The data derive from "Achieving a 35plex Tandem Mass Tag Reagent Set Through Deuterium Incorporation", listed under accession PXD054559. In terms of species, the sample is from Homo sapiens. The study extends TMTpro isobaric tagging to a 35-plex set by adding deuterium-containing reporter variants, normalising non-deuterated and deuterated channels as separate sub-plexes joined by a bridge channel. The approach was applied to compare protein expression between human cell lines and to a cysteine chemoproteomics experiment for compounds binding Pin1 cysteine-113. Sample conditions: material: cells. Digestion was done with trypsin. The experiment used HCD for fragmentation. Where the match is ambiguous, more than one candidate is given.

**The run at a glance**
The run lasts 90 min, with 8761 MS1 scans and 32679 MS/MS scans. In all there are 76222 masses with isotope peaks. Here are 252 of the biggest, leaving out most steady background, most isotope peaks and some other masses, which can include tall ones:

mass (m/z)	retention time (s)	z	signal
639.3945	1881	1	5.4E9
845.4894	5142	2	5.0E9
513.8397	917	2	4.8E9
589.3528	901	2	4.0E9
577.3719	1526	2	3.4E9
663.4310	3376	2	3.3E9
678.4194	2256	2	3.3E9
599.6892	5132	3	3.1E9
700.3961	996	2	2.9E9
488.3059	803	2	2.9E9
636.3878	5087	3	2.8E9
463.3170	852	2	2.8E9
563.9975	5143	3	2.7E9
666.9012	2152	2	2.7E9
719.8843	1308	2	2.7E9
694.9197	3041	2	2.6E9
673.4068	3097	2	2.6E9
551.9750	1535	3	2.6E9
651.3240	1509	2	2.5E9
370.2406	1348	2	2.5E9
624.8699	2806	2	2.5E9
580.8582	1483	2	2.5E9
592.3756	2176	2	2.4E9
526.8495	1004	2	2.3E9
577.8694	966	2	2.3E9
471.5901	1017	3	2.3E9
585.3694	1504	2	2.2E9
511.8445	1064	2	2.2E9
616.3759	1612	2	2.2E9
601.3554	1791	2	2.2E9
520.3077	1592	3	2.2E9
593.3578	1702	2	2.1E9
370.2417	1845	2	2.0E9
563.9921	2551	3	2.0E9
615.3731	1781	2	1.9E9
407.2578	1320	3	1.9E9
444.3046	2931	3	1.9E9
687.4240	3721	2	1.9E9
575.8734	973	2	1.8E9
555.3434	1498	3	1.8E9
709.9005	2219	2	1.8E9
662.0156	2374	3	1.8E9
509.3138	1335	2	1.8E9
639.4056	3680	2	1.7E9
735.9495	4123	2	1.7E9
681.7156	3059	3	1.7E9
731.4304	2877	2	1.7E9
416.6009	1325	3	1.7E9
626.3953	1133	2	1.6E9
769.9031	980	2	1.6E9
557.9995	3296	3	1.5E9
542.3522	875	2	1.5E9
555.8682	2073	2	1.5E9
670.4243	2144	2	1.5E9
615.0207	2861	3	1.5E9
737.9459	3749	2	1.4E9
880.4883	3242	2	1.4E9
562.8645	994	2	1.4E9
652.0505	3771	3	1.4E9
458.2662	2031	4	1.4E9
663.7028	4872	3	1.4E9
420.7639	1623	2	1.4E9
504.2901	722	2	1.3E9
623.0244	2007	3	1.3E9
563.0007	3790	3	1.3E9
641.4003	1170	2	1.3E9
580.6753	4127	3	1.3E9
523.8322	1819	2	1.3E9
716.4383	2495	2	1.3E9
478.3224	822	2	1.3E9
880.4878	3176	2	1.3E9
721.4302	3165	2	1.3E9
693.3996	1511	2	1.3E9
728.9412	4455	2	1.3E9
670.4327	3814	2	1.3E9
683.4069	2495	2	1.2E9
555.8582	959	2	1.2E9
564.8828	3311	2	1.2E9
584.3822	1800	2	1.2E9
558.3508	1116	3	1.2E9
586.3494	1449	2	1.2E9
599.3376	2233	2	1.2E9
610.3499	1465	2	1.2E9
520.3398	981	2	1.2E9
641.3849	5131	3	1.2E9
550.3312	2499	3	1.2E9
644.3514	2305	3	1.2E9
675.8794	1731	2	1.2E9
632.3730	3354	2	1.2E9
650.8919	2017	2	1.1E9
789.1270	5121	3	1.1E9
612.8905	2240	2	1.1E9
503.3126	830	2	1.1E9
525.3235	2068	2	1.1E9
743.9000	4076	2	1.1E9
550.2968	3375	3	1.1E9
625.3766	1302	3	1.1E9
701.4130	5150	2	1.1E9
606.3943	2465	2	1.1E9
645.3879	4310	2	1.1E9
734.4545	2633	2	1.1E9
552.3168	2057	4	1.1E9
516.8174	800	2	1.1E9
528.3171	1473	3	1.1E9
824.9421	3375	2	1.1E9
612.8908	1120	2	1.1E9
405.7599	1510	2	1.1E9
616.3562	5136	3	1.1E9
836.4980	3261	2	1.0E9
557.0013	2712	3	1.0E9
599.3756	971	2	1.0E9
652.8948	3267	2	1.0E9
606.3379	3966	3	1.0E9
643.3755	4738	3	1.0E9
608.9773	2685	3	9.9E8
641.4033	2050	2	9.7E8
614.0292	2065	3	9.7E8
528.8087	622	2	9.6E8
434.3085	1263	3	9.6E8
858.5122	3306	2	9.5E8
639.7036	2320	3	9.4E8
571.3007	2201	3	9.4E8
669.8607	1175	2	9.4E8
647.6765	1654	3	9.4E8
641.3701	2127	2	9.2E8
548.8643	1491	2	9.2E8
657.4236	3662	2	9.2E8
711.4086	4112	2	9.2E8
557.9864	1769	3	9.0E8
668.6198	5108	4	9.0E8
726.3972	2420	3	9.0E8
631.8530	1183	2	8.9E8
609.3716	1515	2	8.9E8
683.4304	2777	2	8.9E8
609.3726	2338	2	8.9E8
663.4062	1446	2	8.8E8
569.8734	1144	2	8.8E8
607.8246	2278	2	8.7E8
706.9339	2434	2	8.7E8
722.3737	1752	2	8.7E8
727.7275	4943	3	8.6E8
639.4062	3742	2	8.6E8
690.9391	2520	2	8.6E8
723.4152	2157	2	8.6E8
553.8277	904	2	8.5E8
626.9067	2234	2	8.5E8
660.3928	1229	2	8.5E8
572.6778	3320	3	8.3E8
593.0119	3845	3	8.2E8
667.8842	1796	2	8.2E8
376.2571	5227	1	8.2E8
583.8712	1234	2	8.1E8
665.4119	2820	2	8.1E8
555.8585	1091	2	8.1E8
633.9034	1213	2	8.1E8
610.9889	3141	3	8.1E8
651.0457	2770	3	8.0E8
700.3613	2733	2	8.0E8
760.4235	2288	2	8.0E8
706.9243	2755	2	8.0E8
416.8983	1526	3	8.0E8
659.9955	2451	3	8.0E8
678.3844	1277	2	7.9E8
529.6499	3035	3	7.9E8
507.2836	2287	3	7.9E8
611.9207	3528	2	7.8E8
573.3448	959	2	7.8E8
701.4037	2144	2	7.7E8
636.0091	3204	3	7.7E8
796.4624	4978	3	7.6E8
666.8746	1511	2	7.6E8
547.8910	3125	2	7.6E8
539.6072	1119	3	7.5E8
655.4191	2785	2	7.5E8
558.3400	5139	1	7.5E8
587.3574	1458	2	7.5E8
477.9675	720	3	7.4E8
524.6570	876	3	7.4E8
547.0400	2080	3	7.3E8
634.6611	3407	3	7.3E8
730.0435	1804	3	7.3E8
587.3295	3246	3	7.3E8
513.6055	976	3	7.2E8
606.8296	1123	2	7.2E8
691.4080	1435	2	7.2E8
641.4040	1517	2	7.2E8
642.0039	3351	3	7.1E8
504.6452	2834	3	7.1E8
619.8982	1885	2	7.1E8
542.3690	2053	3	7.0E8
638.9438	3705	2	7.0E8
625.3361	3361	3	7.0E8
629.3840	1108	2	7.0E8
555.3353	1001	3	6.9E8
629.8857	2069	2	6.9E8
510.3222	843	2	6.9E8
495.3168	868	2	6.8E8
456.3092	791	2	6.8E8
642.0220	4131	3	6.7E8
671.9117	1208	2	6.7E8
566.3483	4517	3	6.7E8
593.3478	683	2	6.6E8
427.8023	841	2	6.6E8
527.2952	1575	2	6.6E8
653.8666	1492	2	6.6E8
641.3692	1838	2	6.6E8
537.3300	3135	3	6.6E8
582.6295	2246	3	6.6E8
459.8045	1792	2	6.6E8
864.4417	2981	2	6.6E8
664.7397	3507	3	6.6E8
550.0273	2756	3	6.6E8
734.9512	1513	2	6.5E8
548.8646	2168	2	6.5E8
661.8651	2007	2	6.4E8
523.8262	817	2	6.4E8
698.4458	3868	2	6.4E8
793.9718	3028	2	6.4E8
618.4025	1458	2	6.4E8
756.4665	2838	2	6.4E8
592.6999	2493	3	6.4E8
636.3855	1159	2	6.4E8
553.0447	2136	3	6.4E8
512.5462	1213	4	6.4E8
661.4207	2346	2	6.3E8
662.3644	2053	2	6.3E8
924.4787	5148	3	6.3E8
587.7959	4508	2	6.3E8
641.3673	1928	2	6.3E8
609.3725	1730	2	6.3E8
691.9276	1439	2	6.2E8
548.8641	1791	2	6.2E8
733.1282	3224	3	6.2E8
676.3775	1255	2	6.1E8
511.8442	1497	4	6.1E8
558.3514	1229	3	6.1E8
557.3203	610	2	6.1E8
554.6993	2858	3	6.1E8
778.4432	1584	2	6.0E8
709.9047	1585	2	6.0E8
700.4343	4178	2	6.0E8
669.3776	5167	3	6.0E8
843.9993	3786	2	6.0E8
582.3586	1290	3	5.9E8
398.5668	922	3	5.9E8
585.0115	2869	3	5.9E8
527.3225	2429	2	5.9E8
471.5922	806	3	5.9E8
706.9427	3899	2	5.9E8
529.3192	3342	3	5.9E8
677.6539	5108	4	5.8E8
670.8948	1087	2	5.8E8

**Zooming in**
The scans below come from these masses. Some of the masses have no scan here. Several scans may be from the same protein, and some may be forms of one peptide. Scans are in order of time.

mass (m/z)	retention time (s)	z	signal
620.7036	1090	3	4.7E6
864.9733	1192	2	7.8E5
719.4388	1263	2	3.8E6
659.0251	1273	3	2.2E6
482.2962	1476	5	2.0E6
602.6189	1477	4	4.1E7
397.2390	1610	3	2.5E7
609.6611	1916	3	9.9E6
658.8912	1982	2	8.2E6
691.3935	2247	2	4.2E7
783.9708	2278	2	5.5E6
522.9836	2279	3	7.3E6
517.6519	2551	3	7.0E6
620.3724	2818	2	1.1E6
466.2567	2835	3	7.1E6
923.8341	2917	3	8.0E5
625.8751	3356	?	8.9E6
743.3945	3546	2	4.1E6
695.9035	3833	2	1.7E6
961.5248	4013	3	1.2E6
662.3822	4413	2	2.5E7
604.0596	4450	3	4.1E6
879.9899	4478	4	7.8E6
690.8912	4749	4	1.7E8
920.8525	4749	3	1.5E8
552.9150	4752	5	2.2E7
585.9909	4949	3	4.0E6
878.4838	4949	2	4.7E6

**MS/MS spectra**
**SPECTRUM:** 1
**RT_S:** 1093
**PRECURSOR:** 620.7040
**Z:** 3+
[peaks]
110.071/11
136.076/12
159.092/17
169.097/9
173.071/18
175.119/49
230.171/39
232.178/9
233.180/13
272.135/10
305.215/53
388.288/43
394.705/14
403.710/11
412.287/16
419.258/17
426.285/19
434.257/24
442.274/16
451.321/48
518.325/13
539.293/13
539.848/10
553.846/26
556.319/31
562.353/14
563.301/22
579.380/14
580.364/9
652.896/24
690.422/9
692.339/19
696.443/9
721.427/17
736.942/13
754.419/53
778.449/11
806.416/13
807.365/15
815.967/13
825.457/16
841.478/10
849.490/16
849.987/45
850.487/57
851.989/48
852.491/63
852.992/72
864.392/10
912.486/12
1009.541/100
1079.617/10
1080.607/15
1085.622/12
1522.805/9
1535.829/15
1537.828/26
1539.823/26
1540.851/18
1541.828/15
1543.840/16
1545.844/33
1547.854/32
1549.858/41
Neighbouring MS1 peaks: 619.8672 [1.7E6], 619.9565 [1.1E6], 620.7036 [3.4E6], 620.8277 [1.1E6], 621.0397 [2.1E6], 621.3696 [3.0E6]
Likeliest peptide: [+304.2071]-NK[+304.2071]PSAPTPAVNR (99%)
Protein: 1-phosphatidylinositol 4,5-bisphosphate phosphodiesterase eta-1 (PLCH1, Q4KWH8)
Marked peaks: 175.119 is y1 | 272.135 is y2-17 | 305.215 is cleaved tag | 419.258 is b1 | 426.285 is b2^2 | 518.325 is b4^2 | 539.293 is y5-17 | 553.846 is b5^2 | 556.319 is y5 | 652.896 is b7^2 | 721.427 is y11^2 | 736.942 is b9^2 | 754.419 is y7 | 825.457 is y8 | 912.486 is y9 | 1009.541 is y10

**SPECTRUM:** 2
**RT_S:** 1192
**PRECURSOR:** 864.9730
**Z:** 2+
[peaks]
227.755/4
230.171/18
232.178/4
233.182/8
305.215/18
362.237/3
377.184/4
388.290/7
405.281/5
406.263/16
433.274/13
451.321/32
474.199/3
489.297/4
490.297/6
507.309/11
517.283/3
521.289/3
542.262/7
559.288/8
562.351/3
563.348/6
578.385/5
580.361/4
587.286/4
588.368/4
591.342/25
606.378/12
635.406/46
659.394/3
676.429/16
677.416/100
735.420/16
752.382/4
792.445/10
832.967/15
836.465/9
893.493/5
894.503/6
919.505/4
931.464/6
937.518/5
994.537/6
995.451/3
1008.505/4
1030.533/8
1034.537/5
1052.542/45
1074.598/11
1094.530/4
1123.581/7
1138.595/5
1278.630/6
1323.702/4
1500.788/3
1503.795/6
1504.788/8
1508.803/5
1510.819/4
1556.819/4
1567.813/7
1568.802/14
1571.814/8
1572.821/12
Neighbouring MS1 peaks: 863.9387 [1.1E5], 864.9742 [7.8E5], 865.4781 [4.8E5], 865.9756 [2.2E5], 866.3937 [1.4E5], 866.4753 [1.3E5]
Likeliest peptide: [+304.2071]-QGTPM[+15.9949]C[+57.0215]VPSK[+304.2071] (90%)
Protein: Eukaryotic translation initiation factor 5B (EIF5B, O60841)
Marked peaks: 305.215 is cleaved tag | 405.281 is a1 | 433.274 is b1 | 451.321 is y1 | 490.297 is b2 | 563.348 is a3 | 591.342 is b3 | 635.406 is y3 | 832.967 is prec-64^2 | 894.503 is y5 | 931.464 is b6-64 | 995.451 is b6 | 1030.533 is b7-64 | 1074.598 is y7-64 | 1094.530 is b7 | 1138.595 is y7 | 1278.630 is b9

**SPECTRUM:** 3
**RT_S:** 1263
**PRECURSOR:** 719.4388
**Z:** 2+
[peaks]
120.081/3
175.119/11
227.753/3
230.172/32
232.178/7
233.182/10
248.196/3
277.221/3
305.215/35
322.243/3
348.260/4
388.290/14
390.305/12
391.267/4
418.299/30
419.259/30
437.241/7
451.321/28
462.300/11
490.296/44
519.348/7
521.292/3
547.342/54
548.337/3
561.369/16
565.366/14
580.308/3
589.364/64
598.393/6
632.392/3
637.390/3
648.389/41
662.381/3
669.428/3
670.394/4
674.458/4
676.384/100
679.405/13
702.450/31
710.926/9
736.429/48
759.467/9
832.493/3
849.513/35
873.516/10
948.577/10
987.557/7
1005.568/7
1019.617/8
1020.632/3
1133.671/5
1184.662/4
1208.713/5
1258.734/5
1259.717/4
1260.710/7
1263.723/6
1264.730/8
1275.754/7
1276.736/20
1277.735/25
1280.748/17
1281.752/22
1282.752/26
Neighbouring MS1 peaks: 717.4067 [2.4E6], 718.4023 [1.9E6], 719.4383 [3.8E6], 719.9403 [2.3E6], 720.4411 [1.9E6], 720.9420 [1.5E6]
Likeliest peptide: [+304.2071]-NAVIGNNK[+304.2071] (99%)
Protein: Armadillo repeat-containing protein 8 (ARMC8, Q8IUR7)
Marked peaks: 305.215 is cleaved tag | 391.267 is a1 | 419.259 is b1 | 451.321 is y1 | 462.300 is a2 | 490.296 is b2 | 548.337 is y2-17 | 561.369 is a3 | 565.366 is y2 | 589.364 is b3 | 662.381 is y3-17 | 674.458 is a4 | 679.405 is y3 | 702.450 is b4 | 710.926 is prec-17^2 | 736.429 is y4 | 759.467 is b5 | 832.493 is y5-17 | 849.513 is y5 | 873.516 is b6 | 948.577 is y6 | 987.557 is b7 | 1019.617 is y7

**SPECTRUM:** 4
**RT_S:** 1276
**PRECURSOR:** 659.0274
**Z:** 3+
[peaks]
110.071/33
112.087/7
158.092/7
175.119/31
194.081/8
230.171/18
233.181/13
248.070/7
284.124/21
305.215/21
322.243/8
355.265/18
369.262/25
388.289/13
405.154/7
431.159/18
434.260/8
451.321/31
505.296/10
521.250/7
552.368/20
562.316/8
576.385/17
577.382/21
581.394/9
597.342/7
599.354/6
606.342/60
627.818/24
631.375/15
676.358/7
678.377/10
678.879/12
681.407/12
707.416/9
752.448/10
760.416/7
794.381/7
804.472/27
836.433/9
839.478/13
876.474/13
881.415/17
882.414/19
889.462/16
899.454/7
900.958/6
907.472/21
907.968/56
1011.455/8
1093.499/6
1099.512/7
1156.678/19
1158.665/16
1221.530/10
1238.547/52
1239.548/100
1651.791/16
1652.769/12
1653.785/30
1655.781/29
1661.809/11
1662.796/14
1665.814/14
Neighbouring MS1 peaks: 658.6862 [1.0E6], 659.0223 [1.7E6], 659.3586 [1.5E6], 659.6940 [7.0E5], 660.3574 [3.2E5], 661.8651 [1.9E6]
Likeliest peptide: [+304.2071]-K[+304.2071]PMESSSVVSC[+57.0215]R (99%)
Protein: Cell division cycle-associated protein 2 (CDCA2, Q69YH5)
Marked peaks: 112.087 is R-17 immonium | 158.092 is y1-17 | 175.119 is y1 | 305.215 is cleaved tag | 369.262 is b1^2 | 405.154 is y3-17 | 521.250 is y4 | 678.377 is b7^2 | 678.879 is b7^2 M+1 | 794.381 is y7 | 881.415 is y8 | 882.414 is y8 M+1 | 1221.530 is y11-17 | 1238.547 is y11

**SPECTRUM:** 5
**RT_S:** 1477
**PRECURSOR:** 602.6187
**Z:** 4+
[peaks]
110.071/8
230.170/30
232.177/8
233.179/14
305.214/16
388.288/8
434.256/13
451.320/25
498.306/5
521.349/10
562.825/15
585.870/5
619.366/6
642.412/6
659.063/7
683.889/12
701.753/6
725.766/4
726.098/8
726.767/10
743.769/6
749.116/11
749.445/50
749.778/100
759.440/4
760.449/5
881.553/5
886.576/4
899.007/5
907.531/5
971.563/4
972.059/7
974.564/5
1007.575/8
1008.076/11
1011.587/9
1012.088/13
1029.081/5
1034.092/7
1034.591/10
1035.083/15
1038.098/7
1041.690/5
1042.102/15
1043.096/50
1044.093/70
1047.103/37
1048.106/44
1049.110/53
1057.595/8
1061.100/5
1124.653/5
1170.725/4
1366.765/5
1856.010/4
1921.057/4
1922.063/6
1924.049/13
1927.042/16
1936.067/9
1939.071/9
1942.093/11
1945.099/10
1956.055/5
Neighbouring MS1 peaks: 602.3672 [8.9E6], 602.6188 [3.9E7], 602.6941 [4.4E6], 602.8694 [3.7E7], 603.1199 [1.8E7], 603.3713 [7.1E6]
Likeliest peptide: [+304.2071]-EK[+304.2071]EELETGK[+304.2071]K[+304.2071] (90%)
Protein: Eukaryotic translation initiation factor 5B (EIF5B, O60841)
Marked peaks: 305.214 is cleaved tag | 434.256 is b1 | 451.320 is y1 | 498.306 is b3^2 | 521.349 is y4^2 | 562.825 is b4^2 | 585.870 is y5^2 | 619.366 is b5^2 | 642.412 is y6^2 | 683.889 is b6^2 | 1041.690 is y4 | 1124.653 is b4 | 1170.725 is y5 | 1366.765 is b6

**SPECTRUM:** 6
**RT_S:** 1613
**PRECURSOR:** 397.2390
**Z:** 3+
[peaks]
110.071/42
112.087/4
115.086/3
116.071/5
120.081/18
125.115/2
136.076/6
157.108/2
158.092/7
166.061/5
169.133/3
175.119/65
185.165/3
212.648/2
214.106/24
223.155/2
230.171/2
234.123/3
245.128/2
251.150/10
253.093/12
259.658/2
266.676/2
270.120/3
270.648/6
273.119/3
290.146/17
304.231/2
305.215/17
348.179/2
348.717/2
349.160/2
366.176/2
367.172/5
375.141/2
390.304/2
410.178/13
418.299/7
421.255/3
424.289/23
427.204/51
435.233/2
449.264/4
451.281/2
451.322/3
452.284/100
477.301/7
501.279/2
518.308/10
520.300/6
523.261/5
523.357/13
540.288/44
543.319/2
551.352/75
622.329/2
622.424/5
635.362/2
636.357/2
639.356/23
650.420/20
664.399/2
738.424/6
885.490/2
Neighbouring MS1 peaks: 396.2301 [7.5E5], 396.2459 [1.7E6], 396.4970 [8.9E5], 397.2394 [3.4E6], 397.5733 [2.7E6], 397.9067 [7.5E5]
Likeliest peptide: [+304.2071]-FVVIHDR (99%)
Protein: DNA methyltransferase 1-associated protein 1 (DMAP1, Q9NPF5)
Marked peaks: 110.071 is H immonium | 112.087 is R-17 immonium | 120.081 is F immonium | 157.108 is y1-18 | 158.092 is y1-17 | 175.119 is y1 | 214.106 is y3^2 | 223.155 is int IH-28 | 251.150 is int IH | 253.093 is int HD | 270.648 is y4^2 | 273.119 is y2-17 | 290.146 is y2 | 305.215 is cleaved tag | 366.176 is int IHD | 410.178 is y3-17 | 424.289 is a1 | 427.204 is y3 | 452.284 is b1 | 523.261 is y4-17 | 523.357 is a2 | 540.288 is y4 | 551.352 is b2 | 622.329 is y5-17 | 622.424 is a3 | 639.356 is y5 | 650.420 is b3 | 738.424 is y6

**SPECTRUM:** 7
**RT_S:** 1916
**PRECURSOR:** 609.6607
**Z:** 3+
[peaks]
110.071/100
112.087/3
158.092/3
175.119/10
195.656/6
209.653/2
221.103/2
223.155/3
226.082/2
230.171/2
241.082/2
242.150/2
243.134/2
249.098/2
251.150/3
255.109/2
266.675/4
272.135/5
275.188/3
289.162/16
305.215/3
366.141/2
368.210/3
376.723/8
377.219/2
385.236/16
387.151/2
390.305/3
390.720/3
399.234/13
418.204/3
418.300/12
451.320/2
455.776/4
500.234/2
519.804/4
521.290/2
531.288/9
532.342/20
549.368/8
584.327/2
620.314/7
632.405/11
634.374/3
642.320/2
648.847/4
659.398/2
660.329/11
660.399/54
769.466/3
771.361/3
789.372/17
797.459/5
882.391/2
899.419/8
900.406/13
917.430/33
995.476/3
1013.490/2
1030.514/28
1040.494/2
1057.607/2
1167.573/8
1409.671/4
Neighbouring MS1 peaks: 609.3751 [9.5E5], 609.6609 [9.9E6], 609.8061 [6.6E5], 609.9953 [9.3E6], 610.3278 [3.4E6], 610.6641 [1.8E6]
Likeliest peptide: [+304.2071]-INQHLQEELENR (99%)
Protein: Ninein (NIN, Q8N4C6)
Marked peaks: 110.071 is H immonium | 112.087 is R-17 immonium | 158.092 is y1-17 | 175.119 is y1 | 223.155 is int HL-28 | 242.150 is int LQ | 243.134 is int EL | 251.150 is int HL | 272.135 is y2-17 | 289.162 is y2 | 305.215 is cleaved tag | 387.151 is int QEE | 390.305 is a1 | 390.720 is b4-17^2 | 399.234 is b4^2 | 418.204 is y3 | 418.300 is b1 | 455.776 is b5^2 | 500.234 is int LQEE | 519.804 is b6^2 | 531.288 is y4 | 532.342 is b2 | 584.327 is b7^2 | 632.405 is a3 | 642.320 is y5-18 | 648.847 is b8^2 | 660.329 is y5 | 660.399 is b3 | 769.466 is a4 | 771.361 is y6-18 | 789.372 is y6 | 797.459 is b4 | 899.419 is y7-18 | 900.406 is y7-17 | 917.430 is y7 | 1013.490 is y8-17 | 1030.514 is y8 | 1167.573 is y9 | 1409.671 is y11

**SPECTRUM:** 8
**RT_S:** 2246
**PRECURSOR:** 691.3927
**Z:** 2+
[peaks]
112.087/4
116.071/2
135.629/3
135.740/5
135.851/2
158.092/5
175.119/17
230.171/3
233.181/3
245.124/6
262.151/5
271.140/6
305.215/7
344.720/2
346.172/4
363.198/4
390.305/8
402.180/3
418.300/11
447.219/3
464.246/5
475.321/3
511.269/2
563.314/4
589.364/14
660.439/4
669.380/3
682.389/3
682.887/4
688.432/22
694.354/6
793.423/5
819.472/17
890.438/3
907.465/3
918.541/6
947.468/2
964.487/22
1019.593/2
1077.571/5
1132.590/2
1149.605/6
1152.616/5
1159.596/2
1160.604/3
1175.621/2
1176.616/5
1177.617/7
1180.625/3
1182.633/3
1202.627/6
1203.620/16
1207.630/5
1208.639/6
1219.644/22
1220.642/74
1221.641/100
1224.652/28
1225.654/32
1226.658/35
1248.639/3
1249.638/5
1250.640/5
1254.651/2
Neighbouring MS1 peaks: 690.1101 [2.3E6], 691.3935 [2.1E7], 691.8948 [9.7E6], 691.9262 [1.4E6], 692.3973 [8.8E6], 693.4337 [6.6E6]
Likeliest peptide: [+304.2071]-IGNVMVTTSR (99%)
Protein: Late secretory pathway protein AVL9 homolog (AVL9, Q8NBF6)
Marked peaks: 112.087 is R-17 immonium | 158.092 is y1-17 | 175.119 is y1 | 245.124 is y2-17 | 262.151 is y2 | 271.140 is int GNV | 305.215 is cleaved tag | 346.172 is y3-17 | 363.198 is y3 | 390.305 is a1 | 402.180 is int GNVM | 418.300 is b1 | 447.219 is y4-17 | 464.246 is y4 | 475.321 is b2 | 563.314 is y5 | 589.364 is b3 | 660.439 is a4 | 682.389 is prec-18^2 | 682.887 is prec-17^2 | 688.432 is b4 | 694.354 is y6 | 793.423 is y7 | 819.472 is b5 | 890.438 is y8-17 | 907.465 is y8 | 918.541 is b6 | 947.468 is y9-17 | 964.487 is y9 | 1019.593 is b7

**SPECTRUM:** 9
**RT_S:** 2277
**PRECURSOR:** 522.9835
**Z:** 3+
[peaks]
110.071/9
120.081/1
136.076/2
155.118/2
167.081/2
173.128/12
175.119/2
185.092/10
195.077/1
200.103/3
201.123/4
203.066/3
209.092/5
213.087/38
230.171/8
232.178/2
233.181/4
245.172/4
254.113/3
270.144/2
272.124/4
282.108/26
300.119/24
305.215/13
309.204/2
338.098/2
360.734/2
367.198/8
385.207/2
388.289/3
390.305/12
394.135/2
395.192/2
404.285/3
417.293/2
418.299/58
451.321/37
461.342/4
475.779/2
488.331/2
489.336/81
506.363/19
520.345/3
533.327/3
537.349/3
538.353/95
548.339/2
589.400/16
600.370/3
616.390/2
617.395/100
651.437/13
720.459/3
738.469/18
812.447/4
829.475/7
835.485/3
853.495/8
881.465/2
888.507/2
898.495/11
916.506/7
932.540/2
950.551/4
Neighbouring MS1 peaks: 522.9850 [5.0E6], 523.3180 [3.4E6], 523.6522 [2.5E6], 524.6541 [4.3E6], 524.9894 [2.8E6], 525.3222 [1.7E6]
Likeliest peptide: [+304.2071]-LAQPDSLSK[+304.2071] (99%)
Protein: MIF4G domain-containing protein (MIF4GD, A9UHW6)
Marked peaks: 173.128 is int SL-28 | 185.092 is int PD-28 | 200.103 is int AQ | 201.123 is int SL | 203.066 is int DS | 213.087 is int PD | 282.108 is int PDS-18 | 300.119 is int PDS | 305.215 is cleaved tag | 360.734 is y4-18^2 | 390.305 is a1 | 418.299 is b1 | 451.321 is y1 | 461.342 is a2 | 475.779 is y6^2 | 489.336 is b2 | 520.345 is y2-18 | 538.353 is y2 | 589.400 is a3 | 600.370 is b3-17 | 617.395 is b3 | 651.437 is y3 | 720.459 is y4-18 | 738.469 is y4 | 812.447 is b5-17 | 829.475 is b5 | 835.485 is y5-18 | 853.495 is y5 | 888.507 is a6 | 898.495 is b6-18 | 916.506 is b6 | 932.540 is y6-18 | 950.551 is y6

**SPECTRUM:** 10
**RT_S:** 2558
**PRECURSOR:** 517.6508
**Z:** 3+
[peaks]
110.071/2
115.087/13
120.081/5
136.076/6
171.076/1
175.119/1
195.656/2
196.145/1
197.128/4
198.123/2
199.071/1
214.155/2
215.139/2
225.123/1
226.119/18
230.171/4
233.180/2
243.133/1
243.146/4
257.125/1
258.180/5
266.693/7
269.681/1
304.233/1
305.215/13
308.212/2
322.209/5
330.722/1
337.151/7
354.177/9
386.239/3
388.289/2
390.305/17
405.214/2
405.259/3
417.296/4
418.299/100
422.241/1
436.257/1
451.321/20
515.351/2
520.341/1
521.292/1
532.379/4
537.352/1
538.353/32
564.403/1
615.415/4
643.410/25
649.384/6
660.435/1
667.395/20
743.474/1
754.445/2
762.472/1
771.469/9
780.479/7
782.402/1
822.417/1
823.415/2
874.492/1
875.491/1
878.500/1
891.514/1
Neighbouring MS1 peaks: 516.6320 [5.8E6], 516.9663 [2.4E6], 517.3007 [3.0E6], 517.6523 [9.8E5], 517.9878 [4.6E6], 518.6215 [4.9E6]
Likeliest peptide: [+304.2071]-IPQQLESK[+304.2071] (99%)
Protein: Eukaryotic translation initiation factor 5B (EIF5B, O60841)
Marked peaks: 198.123 is int PQ-28 | 215.139 is int LE-28 | 225.123 is int LE-18 | 226.119 is int PQ | 243.133 is int LE | 257.125 is int QQ | 269.681 is y2^2 | 305.215 is cleaved tag | 354.177 is int PQQ | 390.305 is a1 | 418.299 is b1 | 451.321 is y1 | 515.351 is b2 | 520.341 is y2-18 | 538.353 is y2 | 615.415 is a3 | 643.410 is b3 | 649.384 is y3-18 | 667.395 is y3 | 743.474 is a4 | 754.445 is b4-17 | 762.472 is y4-18 | 771.469 is b4 | 780.479 is y4 | 891.514 is y5-17

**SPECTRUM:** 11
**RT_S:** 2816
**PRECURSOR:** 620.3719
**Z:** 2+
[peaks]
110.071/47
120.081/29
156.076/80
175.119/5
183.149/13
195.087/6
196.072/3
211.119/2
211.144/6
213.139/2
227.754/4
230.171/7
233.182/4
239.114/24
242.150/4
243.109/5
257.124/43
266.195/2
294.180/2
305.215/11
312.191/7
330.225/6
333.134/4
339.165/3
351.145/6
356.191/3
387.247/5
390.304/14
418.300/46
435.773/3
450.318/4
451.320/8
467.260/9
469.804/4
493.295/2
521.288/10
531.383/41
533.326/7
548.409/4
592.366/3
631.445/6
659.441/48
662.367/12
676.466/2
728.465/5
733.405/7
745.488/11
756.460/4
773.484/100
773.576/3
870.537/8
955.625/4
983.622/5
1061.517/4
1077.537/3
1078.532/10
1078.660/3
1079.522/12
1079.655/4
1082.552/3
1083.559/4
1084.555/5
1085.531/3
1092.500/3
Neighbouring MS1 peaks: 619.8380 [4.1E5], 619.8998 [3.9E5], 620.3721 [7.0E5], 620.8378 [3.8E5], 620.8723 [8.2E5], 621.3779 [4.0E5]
Likeliest peptide: [+304.2071]-ILQNPITH (99%)
Protein: Centrosome-associated protein ALMS1 (ALMS1, Q8TCU4)
Marked peaks: 110.071 is H immonium | 156.076 is y1 | 183.149 is int PI-28 | 211.144 is int PI | 239.114 is y2-18 | 242.150 is int LQ | 243.109 is int QN | 257.124 is y2 | 294.180 is int PIT-18 | 305.215 is cleaved tag | 312.191 is int PIT | 356.191 is int LQN | 390.304 is a1 | 418.300 is b1 | 467.260 is y4 | 531.383 is b2 | 631.445 is a3 | 659.441 is b3 | 745.488 is a4 | 756.460 is b4-17 | 773.484 is b4 | 870.537 is b5 | 955.625 is a6 | 983.622 is b6

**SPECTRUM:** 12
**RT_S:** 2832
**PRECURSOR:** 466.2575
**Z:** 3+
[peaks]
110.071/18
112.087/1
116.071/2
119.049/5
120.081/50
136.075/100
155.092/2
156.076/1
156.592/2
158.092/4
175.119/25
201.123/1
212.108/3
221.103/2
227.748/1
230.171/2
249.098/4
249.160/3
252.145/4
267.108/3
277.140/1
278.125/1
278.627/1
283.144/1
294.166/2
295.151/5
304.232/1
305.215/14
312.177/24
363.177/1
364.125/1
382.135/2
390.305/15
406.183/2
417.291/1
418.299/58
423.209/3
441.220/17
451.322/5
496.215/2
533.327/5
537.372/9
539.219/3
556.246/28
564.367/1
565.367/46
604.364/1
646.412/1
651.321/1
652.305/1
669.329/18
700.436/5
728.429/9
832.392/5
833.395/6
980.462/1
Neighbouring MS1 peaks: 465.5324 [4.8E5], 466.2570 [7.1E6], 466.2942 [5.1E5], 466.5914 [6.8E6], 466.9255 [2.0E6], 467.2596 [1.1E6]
Likeliest peptide: [+304.2071]-LFYLDEHR (99%)
Protein: 1-phosphatidylinositol 4,5-bisphosphate phosphodiesterase eta-1 (PLCH1, Q4KWH8)
Marked peaks: 110.071 is H immonium | 112.087 is R-17 immonium | 120.081 is F immonium | 136.075 is Y immonium | 156.592 is y2^2 | 158.092 is y1-17 | 175.119 is y1 | 212.108 is y3-18^2 | 249.098 is int EH-18 | 267.108 is int EH | 278.627 is y4^2 | 294.166 is y2-18 | 295.151 is y2-17 | 305.215 is cleaved tag | 312.177 is y2 | 364.125 is int DEH-18 | 382.135 is int DEH | 390.305 is a1 | 418.299 is b1 | 423.209 is y3-18 | 441.220 is y3 | 537.372 is a2 | 539.219 is y4-17 | 556.246 is y4 | 565.367 is b2 | 651.321 is y5-18 | 652.305 is y5-17 | 669.329 is y5 | 700.436 is a3 | 728.429 is b3 | 832.392 is y6

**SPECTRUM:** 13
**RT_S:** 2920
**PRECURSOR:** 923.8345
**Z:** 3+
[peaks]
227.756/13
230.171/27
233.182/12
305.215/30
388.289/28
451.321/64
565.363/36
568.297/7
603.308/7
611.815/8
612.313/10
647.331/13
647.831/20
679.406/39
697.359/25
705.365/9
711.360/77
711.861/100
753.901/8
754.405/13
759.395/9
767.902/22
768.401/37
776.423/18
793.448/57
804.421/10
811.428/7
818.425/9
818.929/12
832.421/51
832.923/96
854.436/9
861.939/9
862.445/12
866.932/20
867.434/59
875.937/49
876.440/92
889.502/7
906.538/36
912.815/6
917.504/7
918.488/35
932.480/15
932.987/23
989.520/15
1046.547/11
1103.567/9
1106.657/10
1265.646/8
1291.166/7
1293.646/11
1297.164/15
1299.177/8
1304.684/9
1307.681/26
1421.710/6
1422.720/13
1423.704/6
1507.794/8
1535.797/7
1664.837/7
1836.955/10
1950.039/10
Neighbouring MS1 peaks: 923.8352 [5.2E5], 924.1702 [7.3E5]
Likeliest peptide: [+304.2071]-TC[+57.0215]RPSTQSAQIESLLNNNK[+304.2071] (99%)
Protein: Alpha-1,6-mannosyl-glycoprotein 2-beta-N-acetylglucosaminyltransferase (MGAT2, Q10469)
Marked peaks: 305.215 is cleaved tag | 451.321 is y1 | 565.363 is y2 | 568.297 is b7^2 | 611.815 is b8^2 | 612.313 is b8^2 M+1 | 647.331 is b9^2 | 647.831 is b9^2 M+1 | 679.406 is y3 | 705.365 is b3-17 | 711.360 is b10^2 | 711.861 is b10^2 M+1 | 759.395 is b11-17^2 | 767.902 is b11^2 | 768.401 is b11^2 M+1 | 776.423 is y4-17 | 793.448 is y4 | 832.421 is b12^2 | 832.923 is b12^2 M+1 | 866.932 is b13-18^2 | 867.434 is b13-17^2 | 875.937 is b13^2 | 876.440 is b13^2 M+1 | 889.502 is y5-17 | 906.538 is y5 | 932.480 is b14^2 | 932.987 is b14^2 M+1 | 989.520 is b6-18 | 1106.657 is y7 | 1293.646 is b9 | 1421.710 is b10

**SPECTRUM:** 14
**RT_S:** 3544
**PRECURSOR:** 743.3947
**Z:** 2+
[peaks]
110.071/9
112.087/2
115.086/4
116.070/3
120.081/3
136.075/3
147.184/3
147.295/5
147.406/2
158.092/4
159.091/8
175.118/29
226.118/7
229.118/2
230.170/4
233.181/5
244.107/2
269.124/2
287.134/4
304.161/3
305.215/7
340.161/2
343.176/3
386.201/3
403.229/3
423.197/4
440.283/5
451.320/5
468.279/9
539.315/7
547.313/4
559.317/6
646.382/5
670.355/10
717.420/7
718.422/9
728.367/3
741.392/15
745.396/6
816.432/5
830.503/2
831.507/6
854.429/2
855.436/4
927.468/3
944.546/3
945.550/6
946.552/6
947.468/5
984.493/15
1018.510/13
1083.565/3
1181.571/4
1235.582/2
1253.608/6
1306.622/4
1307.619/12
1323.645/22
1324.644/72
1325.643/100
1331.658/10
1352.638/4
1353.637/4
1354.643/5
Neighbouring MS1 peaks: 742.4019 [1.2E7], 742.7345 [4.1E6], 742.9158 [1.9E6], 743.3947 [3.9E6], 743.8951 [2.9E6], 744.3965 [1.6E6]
Likeliest peptide: [+304.2071]-YAMAWGVVER (99%)
Protein: Serine beta-lactamase-like protein LACTB, mitochondrial (LACTB, P83111)
Marked peaks: 112.087 is R-17 immonium | 136.075 is Y immonium | 158.092 is y1-17 | 159.091 is W immonium | 175.118 is y1 | 287.134 is y2-17 | 304.161 is y2 | 305.215 is cleaved tag | 343.176 is int WGV | 386.201 is y3-17 | 403.229 is y3 | 440.283 is a1 | 468.279 is b1 | 539.315 is b2 | 559.317 is y5 | 670.355 is b3 | 728.367 is y6-17 | 741.392 is b4 | 745.396 is y6 | 816.432 is y7 | 927.468 is b5 | 947.468 is y8 | 984.493 is b6 | 1018.510 is y9 | 1083.565 is b7

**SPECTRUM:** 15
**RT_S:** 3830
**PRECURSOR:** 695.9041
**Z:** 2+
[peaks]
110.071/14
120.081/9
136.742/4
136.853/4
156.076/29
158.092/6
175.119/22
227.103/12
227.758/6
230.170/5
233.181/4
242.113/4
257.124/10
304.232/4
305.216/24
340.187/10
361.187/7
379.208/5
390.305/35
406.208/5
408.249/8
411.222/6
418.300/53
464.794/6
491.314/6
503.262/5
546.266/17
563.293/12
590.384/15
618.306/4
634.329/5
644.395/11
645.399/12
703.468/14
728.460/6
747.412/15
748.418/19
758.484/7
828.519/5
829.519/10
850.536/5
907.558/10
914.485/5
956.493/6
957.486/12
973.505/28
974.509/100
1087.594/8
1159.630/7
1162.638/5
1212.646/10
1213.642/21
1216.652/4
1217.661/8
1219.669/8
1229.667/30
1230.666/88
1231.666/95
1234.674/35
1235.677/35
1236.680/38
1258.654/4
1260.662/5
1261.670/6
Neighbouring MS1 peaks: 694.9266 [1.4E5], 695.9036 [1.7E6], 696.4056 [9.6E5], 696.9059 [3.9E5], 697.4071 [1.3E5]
Likeliest peptide: [+304.2071]-LPELAPSGFR (99%)
Protein: Tsukushi (TSKU, Q8WUA8)
Marked peaks: 120.081 is F immonium | 158.092 is y1-17 | 175.119 is y1 | 242.113 is int PSG | 305.216 is cleaved tag | 340.187 is int PEL | 379.208 is y3 | 390.305 is a1 | 411.222 is int PELA | 418.300 is b1 | 546.266 is y5-17 | 563.293 is y5 | 634.329 is y6 | 644.395 is b3 | 747.412 is y7 | 828.519 is b5 | 907.558 is b6-18 | 973.505 is y9

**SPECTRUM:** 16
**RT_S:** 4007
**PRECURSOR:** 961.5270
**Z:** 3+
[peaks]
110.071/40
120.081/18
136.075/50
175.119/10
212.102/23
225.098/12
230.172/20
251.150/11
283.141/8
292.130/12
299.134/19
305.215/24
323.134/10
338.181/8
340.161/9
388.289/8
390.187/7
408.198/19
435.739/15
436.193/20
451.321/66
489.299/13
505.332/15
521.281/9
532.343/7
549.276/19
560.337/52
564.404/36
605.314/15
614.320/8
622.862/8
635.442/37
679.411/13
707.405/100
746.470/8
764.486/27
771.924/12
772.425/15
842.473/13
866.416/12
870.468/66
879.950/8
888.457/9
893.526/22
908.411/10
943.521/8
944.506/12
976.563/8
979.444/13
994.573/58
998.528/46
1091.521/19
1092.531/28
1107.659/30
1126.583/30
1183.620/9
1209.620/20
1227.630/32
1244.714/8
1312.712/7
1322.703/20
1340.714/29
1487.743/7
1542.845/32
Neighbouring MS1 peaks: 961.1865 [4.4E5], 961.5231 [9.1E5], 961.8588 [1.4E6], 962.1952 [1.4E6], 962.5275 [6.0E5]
Likeliest peptide: [+304.2071]-PSAFYQQTLPNSHLTEEALK[+304.2071] (99%)
Protein: Centrosome-associated protein ALMS1 (ALMS1, Q8TCU4)
Marked peaks: 110.071 is H immonium | 120.081 is F immonium | 136.075 is Y immonium | 212.102 is int PN | 225.098 is int SH | 251.150 is int HL | 292.130 is int YQ | 299.134 is int PNS | 305.215 is cleaved tag | 338.181 is int SHL | 436.193 is int PNSH | 451.321 is y1 | 489.299 is b2 | 532.343 is a3 | 549.276 is int PNSHL | 560.337 is b3 | 564.404 is y2 | 622.862 is y8^2 | 635.442 is y3 | 679.411 is a4 | 707.405 is b4 | 746.470 is y4-18 | 764.486 is y4 | 771.924 is y11^2 | 772.425 is y11^2 M+1 | 842.473 is a5 | 870.468 is b5 | 879.950 is b13-17^2 | 888.457 is b13^2 | 893.526 is y5 | 976.563 is y6-18 | 994.573 is y6 | 998.528 is b6 | 1107.659 is y7 | 1126.583 is b7 | 1209.620 is b8-18 | 1227.630 is b8 | 1244.714 is y8 | 1322.703 is b9-18 | 1340.714 is b9 | 1542.845 is y11

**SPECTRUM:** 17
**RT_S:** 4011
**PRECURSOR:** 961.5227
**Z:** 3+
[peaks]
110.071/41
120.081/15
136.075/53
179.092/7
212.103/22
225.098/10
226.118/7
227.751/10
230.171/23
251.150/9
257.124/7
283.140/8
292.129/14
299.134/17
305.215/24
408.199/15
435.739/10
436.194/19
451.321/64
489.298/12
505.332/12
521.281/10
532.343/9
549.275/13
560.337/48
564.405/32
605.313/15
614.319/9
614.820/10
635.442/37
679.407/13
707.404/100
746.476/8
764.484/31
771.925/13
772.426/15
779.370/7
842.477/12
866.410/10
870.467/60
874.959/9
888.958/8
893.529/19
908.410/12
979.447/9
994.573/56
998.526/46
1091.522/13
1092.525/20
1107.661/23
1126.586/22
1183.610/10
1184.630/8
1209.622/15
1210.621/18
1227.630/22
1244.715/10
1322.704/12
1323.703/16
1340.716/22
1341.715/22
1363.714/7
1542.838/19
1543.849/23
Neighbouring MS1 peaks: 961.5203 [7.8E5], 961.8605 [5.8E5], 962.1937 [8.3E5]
Same precursor as scan 16 and at about the same time. Recurring here: scan 16's y3, y4, y5, y6, y7, y8, y11 and y11^2.
Likeliest peptide: [+304.2071]-PSAFYQQTLPNSHLTEEALK[+304.2071] (99%)
Protein: Centrosome-associated protein ALMS1 (ALMS1, Q8TCU4)
Marked peaks: 110.071 is H immonium | 120.081 is F immonium | 136.075 is Y immonium | 212.103 is int PN | 225.098 is int SH | 251.150 is int HL | 257.124 is int QQ | 292.129 is int YQ | 299.134 is int PNS | 305.215 is cleaved tag | 436.194 is int PNSH | 451.321 is y1 | 489.298 is b2 | 532.343 is a3 | 549.275 is int PNSHL | 560.337 is b3 | 564.405 is y2 | 635.442 is y3 | 679.407 is a4 | 707.404 is b4 | 746.476 is y4-18 | 764.484 is y4 | 771.925 is y11^2 | 772.426 is y11^2 M+1 | 842.477 is a5 | 870.467 is b5 | 893.529 is y5 | 994.573 is y6 | 998.526 is b6 | 1107.661 is y7 | 1126.586 is b7 | 1209.622 is b8-18 | 1210.621 is b8-18 M+1 | 1227.630 is b8 | 1244.715 is y8 | 1322.704 is b9-18 | 1323.703 is b9-18 M+1 | 1340.716 is b9 | 1341.715 is b9 M+1 | 1542.838 is y11 | 1543.849 is y11 M+1

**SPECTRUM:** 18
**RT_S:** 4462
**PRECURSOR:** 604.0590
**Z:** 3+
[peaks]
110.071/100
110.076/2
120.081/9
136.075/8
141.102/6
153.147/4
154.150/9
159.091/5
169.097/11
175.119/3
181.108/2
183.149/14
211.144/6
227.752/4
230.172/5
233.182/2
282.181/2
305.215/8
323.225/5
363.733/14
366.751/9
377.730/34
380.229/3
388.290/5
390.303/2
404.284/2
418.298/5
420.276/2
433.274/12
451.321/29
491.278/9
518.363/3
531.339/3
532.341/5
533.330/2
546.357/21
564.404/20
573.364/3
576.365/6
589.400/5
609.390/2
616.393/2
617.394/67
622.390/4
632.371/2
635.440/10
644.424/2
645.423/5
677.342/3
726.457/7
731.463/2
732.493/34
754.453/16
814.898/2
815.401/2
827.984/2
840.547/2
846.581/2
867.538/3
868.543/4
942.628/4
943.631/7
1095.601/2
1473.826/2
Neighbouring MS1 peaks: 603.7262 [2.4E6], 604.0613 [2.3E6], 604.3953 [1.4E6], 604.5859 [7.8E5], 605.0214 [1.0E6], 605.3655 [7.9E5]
Likeliest peptide: [+304.2071]-QLAHLPLPALK[+304.2071] picked at isotope +1 (99%)
Protein: 1-phosphatidylinositol 4,5-bisphosphate phosphodiesterase eta-1 (PLCH1, Q4KWH8)
Marked peaks: 110.071 is H immonium | 141.102 is int PA-28 | 169.097 is int PA | 183.149 is int LP-28 | 211.144 is int LP | 282.181 is int LPA | 305.215 is cleaved tag | 366.751 is y4^2 | 377.730 is b4^2 | 433.274 is b1 | 451.321 is y1 | 518.363 is a2 | 546.357 is b2 | 564.404 is y2 | 589.400 is a3 | 617.394 is b3 | 635.440 is y3 | 726.457 is a4 | 732.493 is y4 | 754.453 is b4 | 867.538 is b5 | 868.543 is b5 M+1 | 942.628 is y6 | 943.631 is y6 M+1

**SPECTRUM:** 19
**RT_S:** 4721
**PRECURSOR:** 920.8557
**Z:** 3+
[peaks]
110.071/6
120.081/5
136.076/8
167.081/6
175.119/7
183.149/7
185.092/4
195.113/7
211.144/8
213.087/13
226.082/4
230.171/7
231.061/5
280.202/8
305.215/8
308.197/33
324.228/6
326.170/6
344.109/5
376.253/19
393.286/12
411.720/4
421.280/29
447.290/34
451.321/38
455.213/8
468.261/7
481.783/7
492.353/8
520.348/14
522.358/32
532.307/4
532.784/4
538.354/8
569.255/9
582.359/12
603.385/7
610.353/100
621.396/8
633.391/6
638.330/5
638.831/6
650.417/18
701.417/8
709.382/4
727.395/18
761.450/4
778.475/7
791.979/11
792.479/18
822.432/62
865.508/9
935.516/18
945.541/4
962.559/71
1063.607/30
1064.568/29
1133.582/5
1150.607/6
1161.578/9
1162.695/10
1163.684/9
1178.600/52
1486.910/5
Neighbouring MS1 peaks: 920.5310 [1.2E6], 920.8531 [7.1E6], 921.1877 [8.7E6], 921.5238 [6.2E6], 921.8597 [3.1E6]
Likeliest peptide: [+304.2071]-AAYPDLENPPLLVTPSQQAK[+304.2071] (99%)
Protein: Arginine--tRNA ligase, cytoplasmic (RARS1, P54136)
Marked peaks: 136.076 is Y immonium | 167.081 is int PS-18 | 183.149 is int PL-28 | 185.092 is int PS | 195.113 is int PP | 211.144 is int PL | 213.087 is int PD | 305.215 is cleaved tag | 308.197 is int PPL | 324.228 is int PLL | 326.170 is int PDL | 376.253 is b1 | 421.280 is int PPLL | 447.290 is b2 | 451.321 is y1 | 455.213 is int PDLE | 481.783 is y6^2 | 520.348 is int PPLLV | 522.358 is y2 | 532.307 is y7^2 | 569.255 is int PDLEN | 582.359 is a3 | 610.353 is b3 | 621.396 is int PPLLVT | 633.391 is y3-17 | 650.417 is y3 | 761.450 is y4-17 | 778.475 is y4 | 791.979 is y12^2 | 792.479 is y12^2 M+1 | 822.432 is b5 | 865.508 is y5 | 935.516 is b6 | 945.541 is y6-17 | 962.559 is y6 | 1063.607 is y7 | 1064.568 is b7 | 1150.607 is a8 | 1161.578 is b8-17 | 1178.600 is b8

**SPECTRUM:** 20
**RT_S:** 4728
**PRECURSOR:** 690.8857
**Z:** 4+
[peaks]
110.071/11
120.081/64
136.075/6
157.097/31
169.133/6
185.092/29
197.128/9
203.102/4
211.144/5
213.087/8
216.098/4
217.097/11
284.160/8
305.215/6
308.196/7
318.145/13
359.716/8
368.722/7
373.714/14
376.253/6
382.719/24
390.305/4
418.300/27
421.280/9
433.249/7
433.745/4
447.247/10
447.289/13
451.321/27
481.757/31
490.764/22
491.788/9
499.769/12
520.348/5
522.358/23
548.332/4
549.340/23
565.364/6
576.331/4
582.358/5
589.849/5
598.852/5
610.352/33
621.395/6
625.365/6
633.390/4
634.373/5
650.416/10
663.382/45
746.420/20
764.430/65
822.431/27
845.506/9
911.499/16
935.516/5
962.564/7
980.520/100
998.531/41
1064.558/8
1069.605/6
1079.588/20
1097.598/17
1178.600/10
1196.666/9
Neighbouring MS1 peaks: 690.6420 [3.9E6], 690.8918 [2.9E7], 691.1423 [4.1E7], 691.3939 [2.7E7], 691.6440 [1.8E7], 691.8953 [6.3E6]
The same neutral mass as scan 19, at another charge and at about the same time. Shared peaks include scan 19's b5, b6, b7, b8, y1, y2, y3 and y6.
Likeliest peptide: [+304.2071]-AAYPDLENPPLLVTPSQQAK[+304.2071] (90%)
Protein: Arginine--tRNA ligase, cytoplasmic (RARS1, P54136)
Marked peaks: 136.075 is Y immonium | 305.215 is cleaved tag | 376.253 is b1 | 447.289 is b2 | 451.321 is y1 | 522.358 is y2 | 582.358 is a3 | 610.352 is b3 | 633.390 is y3-17 | 650.416 is y3 | 822.431 is b5 | 935.516 is b6 | 962.564 is y6 | 1064.558 is b7 | 1178.600 is b8

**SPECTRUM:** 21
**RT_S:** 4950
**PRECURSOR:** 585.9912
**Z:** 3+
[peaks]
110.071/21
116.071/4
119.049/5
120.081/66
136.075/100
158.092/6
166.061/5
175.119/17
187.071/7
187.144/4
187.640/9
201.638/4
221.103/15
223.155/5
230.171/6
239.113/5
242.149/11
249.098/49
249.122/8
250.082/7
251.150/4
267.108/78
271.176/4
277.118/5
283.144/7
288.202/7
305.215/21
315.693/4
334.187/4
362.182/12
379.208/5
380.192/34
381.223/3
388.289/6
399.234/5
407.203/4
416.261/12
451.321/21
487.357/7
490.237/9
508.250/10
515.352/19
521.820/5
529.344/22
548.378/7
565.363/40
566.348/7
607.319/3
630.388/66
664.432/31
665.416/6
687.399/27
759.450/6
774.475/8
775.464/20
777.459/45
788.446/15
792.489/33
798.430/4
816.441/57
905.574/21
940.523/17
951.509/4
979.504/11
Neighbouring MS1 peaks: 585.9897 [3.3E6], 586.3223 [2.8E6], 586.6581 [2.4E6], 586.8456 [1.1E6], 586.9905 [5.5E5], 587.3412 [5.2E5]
Likeliest peptide: [+304.2071]-PLDGEYFTLQIR (99%)
Protein: Cellular tumor antigen p53 (TP53, P04637)
Marked peaks: 120.081 is F immonium | 136.075 is Y immonium | 158.092 is y1-17 | 175.119 is y1 | 187.071 is int GE | 242.149 is int LQ | 249.122 is int FT | 271.176 is y2-17 | 288.202 is y2 | 305.215 is cleaved tag | 399.234 is y3-17 | 416.261 is y3 | 487.357 is a2 | 515.352 is b2 | 529.344 is y4 | 687.399 is b4 | 759.450 is y6-18 | 777.459 is y6 | 788.446 is a5 | 798.430 is b5-18 | 816.441 is b5 | 940.523 is y7 | 951.509 is a6 | 979.504 is b6

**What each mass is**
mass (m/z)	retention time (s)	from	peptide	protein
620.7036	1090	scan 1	[+304.2071]-NK[+304.2071]PSAPTPAVNR	PLCH1
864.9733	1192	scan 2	[+304.2071]-QGTPM[+15.9949]C[+57.0215]VPSK[+304.2071]	EIF5B
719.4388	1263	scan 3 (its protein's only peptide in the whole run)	[+304.2071]-NAVIGNNK[+304.2071]	ARMC8 (rests on one peptide)
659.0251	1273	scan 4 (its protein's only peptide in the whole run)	[+304.2071]-K[+304.2071]PMESSSVVSC[+57.0215]R	CDCA2 (rests on one peptide)
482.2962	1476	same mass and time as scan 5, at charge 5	[+304.2071]-EK[+304.2071]EELETGK[+304.2071]K[+304.2071]	EIF5B
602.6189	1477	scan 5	[+304.2071]-EK[+304.2071]EELETGK[+304.2071]K[+304.2071]	EIF5B
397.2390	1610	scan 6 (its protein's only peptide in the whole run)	[+304.2071]-FVVIHDR	DMAP1 (rests on one peptide)
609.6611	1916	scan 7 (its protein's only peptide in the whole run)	[+304.2071]-INQHLQEELENR	NIN (rests on one peptide)
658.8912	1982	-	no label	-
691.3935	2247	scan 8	[+304.2071]-IGNVMVTTSR	AVL9
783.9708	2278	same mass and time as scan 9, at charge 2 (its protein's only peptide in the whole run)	[+304.2071]-LAQPDSLSK[+304.2071]	MIF4GD (rests on one peptide)
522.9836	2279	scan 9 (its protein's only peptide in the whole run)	[+304.2071]-LAQPDSLSK[+304.2071]	MIF4GD (rests on one peptide)
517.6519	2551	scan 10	[+304.2071]-IPQQLESK[+304.2071]	EIF5B
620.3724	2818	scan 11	[+304.2071]-ILQNPITH	ALMS1
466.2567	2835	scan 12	[+304.2071]-LFYLDEHR	PLCH1
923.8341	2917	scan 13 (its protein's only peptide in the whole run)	[+304.2071]-TC[+57.0215]RPSTQSAQIESLLNNNK[+304.2071]	MGAT2 (rests on one peptide)
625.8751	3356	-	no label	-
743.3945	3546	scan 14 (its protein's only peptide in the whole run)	[+304.2071]-YAMAWGVVER	LACTB (rests on one peptide)
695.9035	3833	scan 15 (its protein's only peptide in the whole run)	[+304.2071]-LPELAPSGFR	TSKU (rests on one peptide)
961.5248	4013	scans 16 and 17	[+304.2071]-PSAFYQQTLPNSHLTEEALK[+304.2071]	ALMS1
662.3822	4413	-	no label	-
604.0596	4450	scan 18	[+304.2071]-QLAHLPLPALK[+304.2071] picked at isotope +1	PLCH1
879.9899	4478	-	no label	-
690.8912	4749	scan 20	[+304.2071]-AAYPDLENPPLLVTPSQQAK[+304.2071]	RARS1
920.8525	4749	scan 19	[+304.2071]-AAYPDLENPPLLVTPSQQAK[+304.2071]	RARS1
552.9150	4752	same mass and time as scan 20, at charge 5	[+304.2071]-AAYPDLENPPLLVTPSQQAK[+304.2071]	RARS1
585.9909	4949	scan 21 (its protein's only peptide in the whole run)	[+304.2071]-PLDGEYFTLQIR	TP53 (rests on one peptide)
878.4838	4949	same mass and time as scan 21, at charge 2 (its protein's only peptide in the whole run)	[+304.2071]-PLDGEYFTLQIR	TP53 (rests on one peptide)

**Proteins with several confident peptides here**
- Scans 1, 12 and 18: 3 peptides of 1-phosphatidylinositol 4,5-bisphosphate phosphodiesterase eta-1 (PLCH1, Q4KWH8). These scans cover residues 41-48, 1475-1485 and 1617-1628 of its 1693 residues.
- Scans 2, 5 and 10: 3 peptides of Eukaryotic translation initiation factor 5B (EIF5B, O60841). These scans cover residues 255-264, 454-461 and 1121-1130 of its 1220 residues.
- Scans 11, 16 and 17: 2 peptides of Centrosome-associated protein ALMS1 (ALMS1, Q8TCU4). These scans cover residues 867-886 and 3635-3642 of its 4168 residues.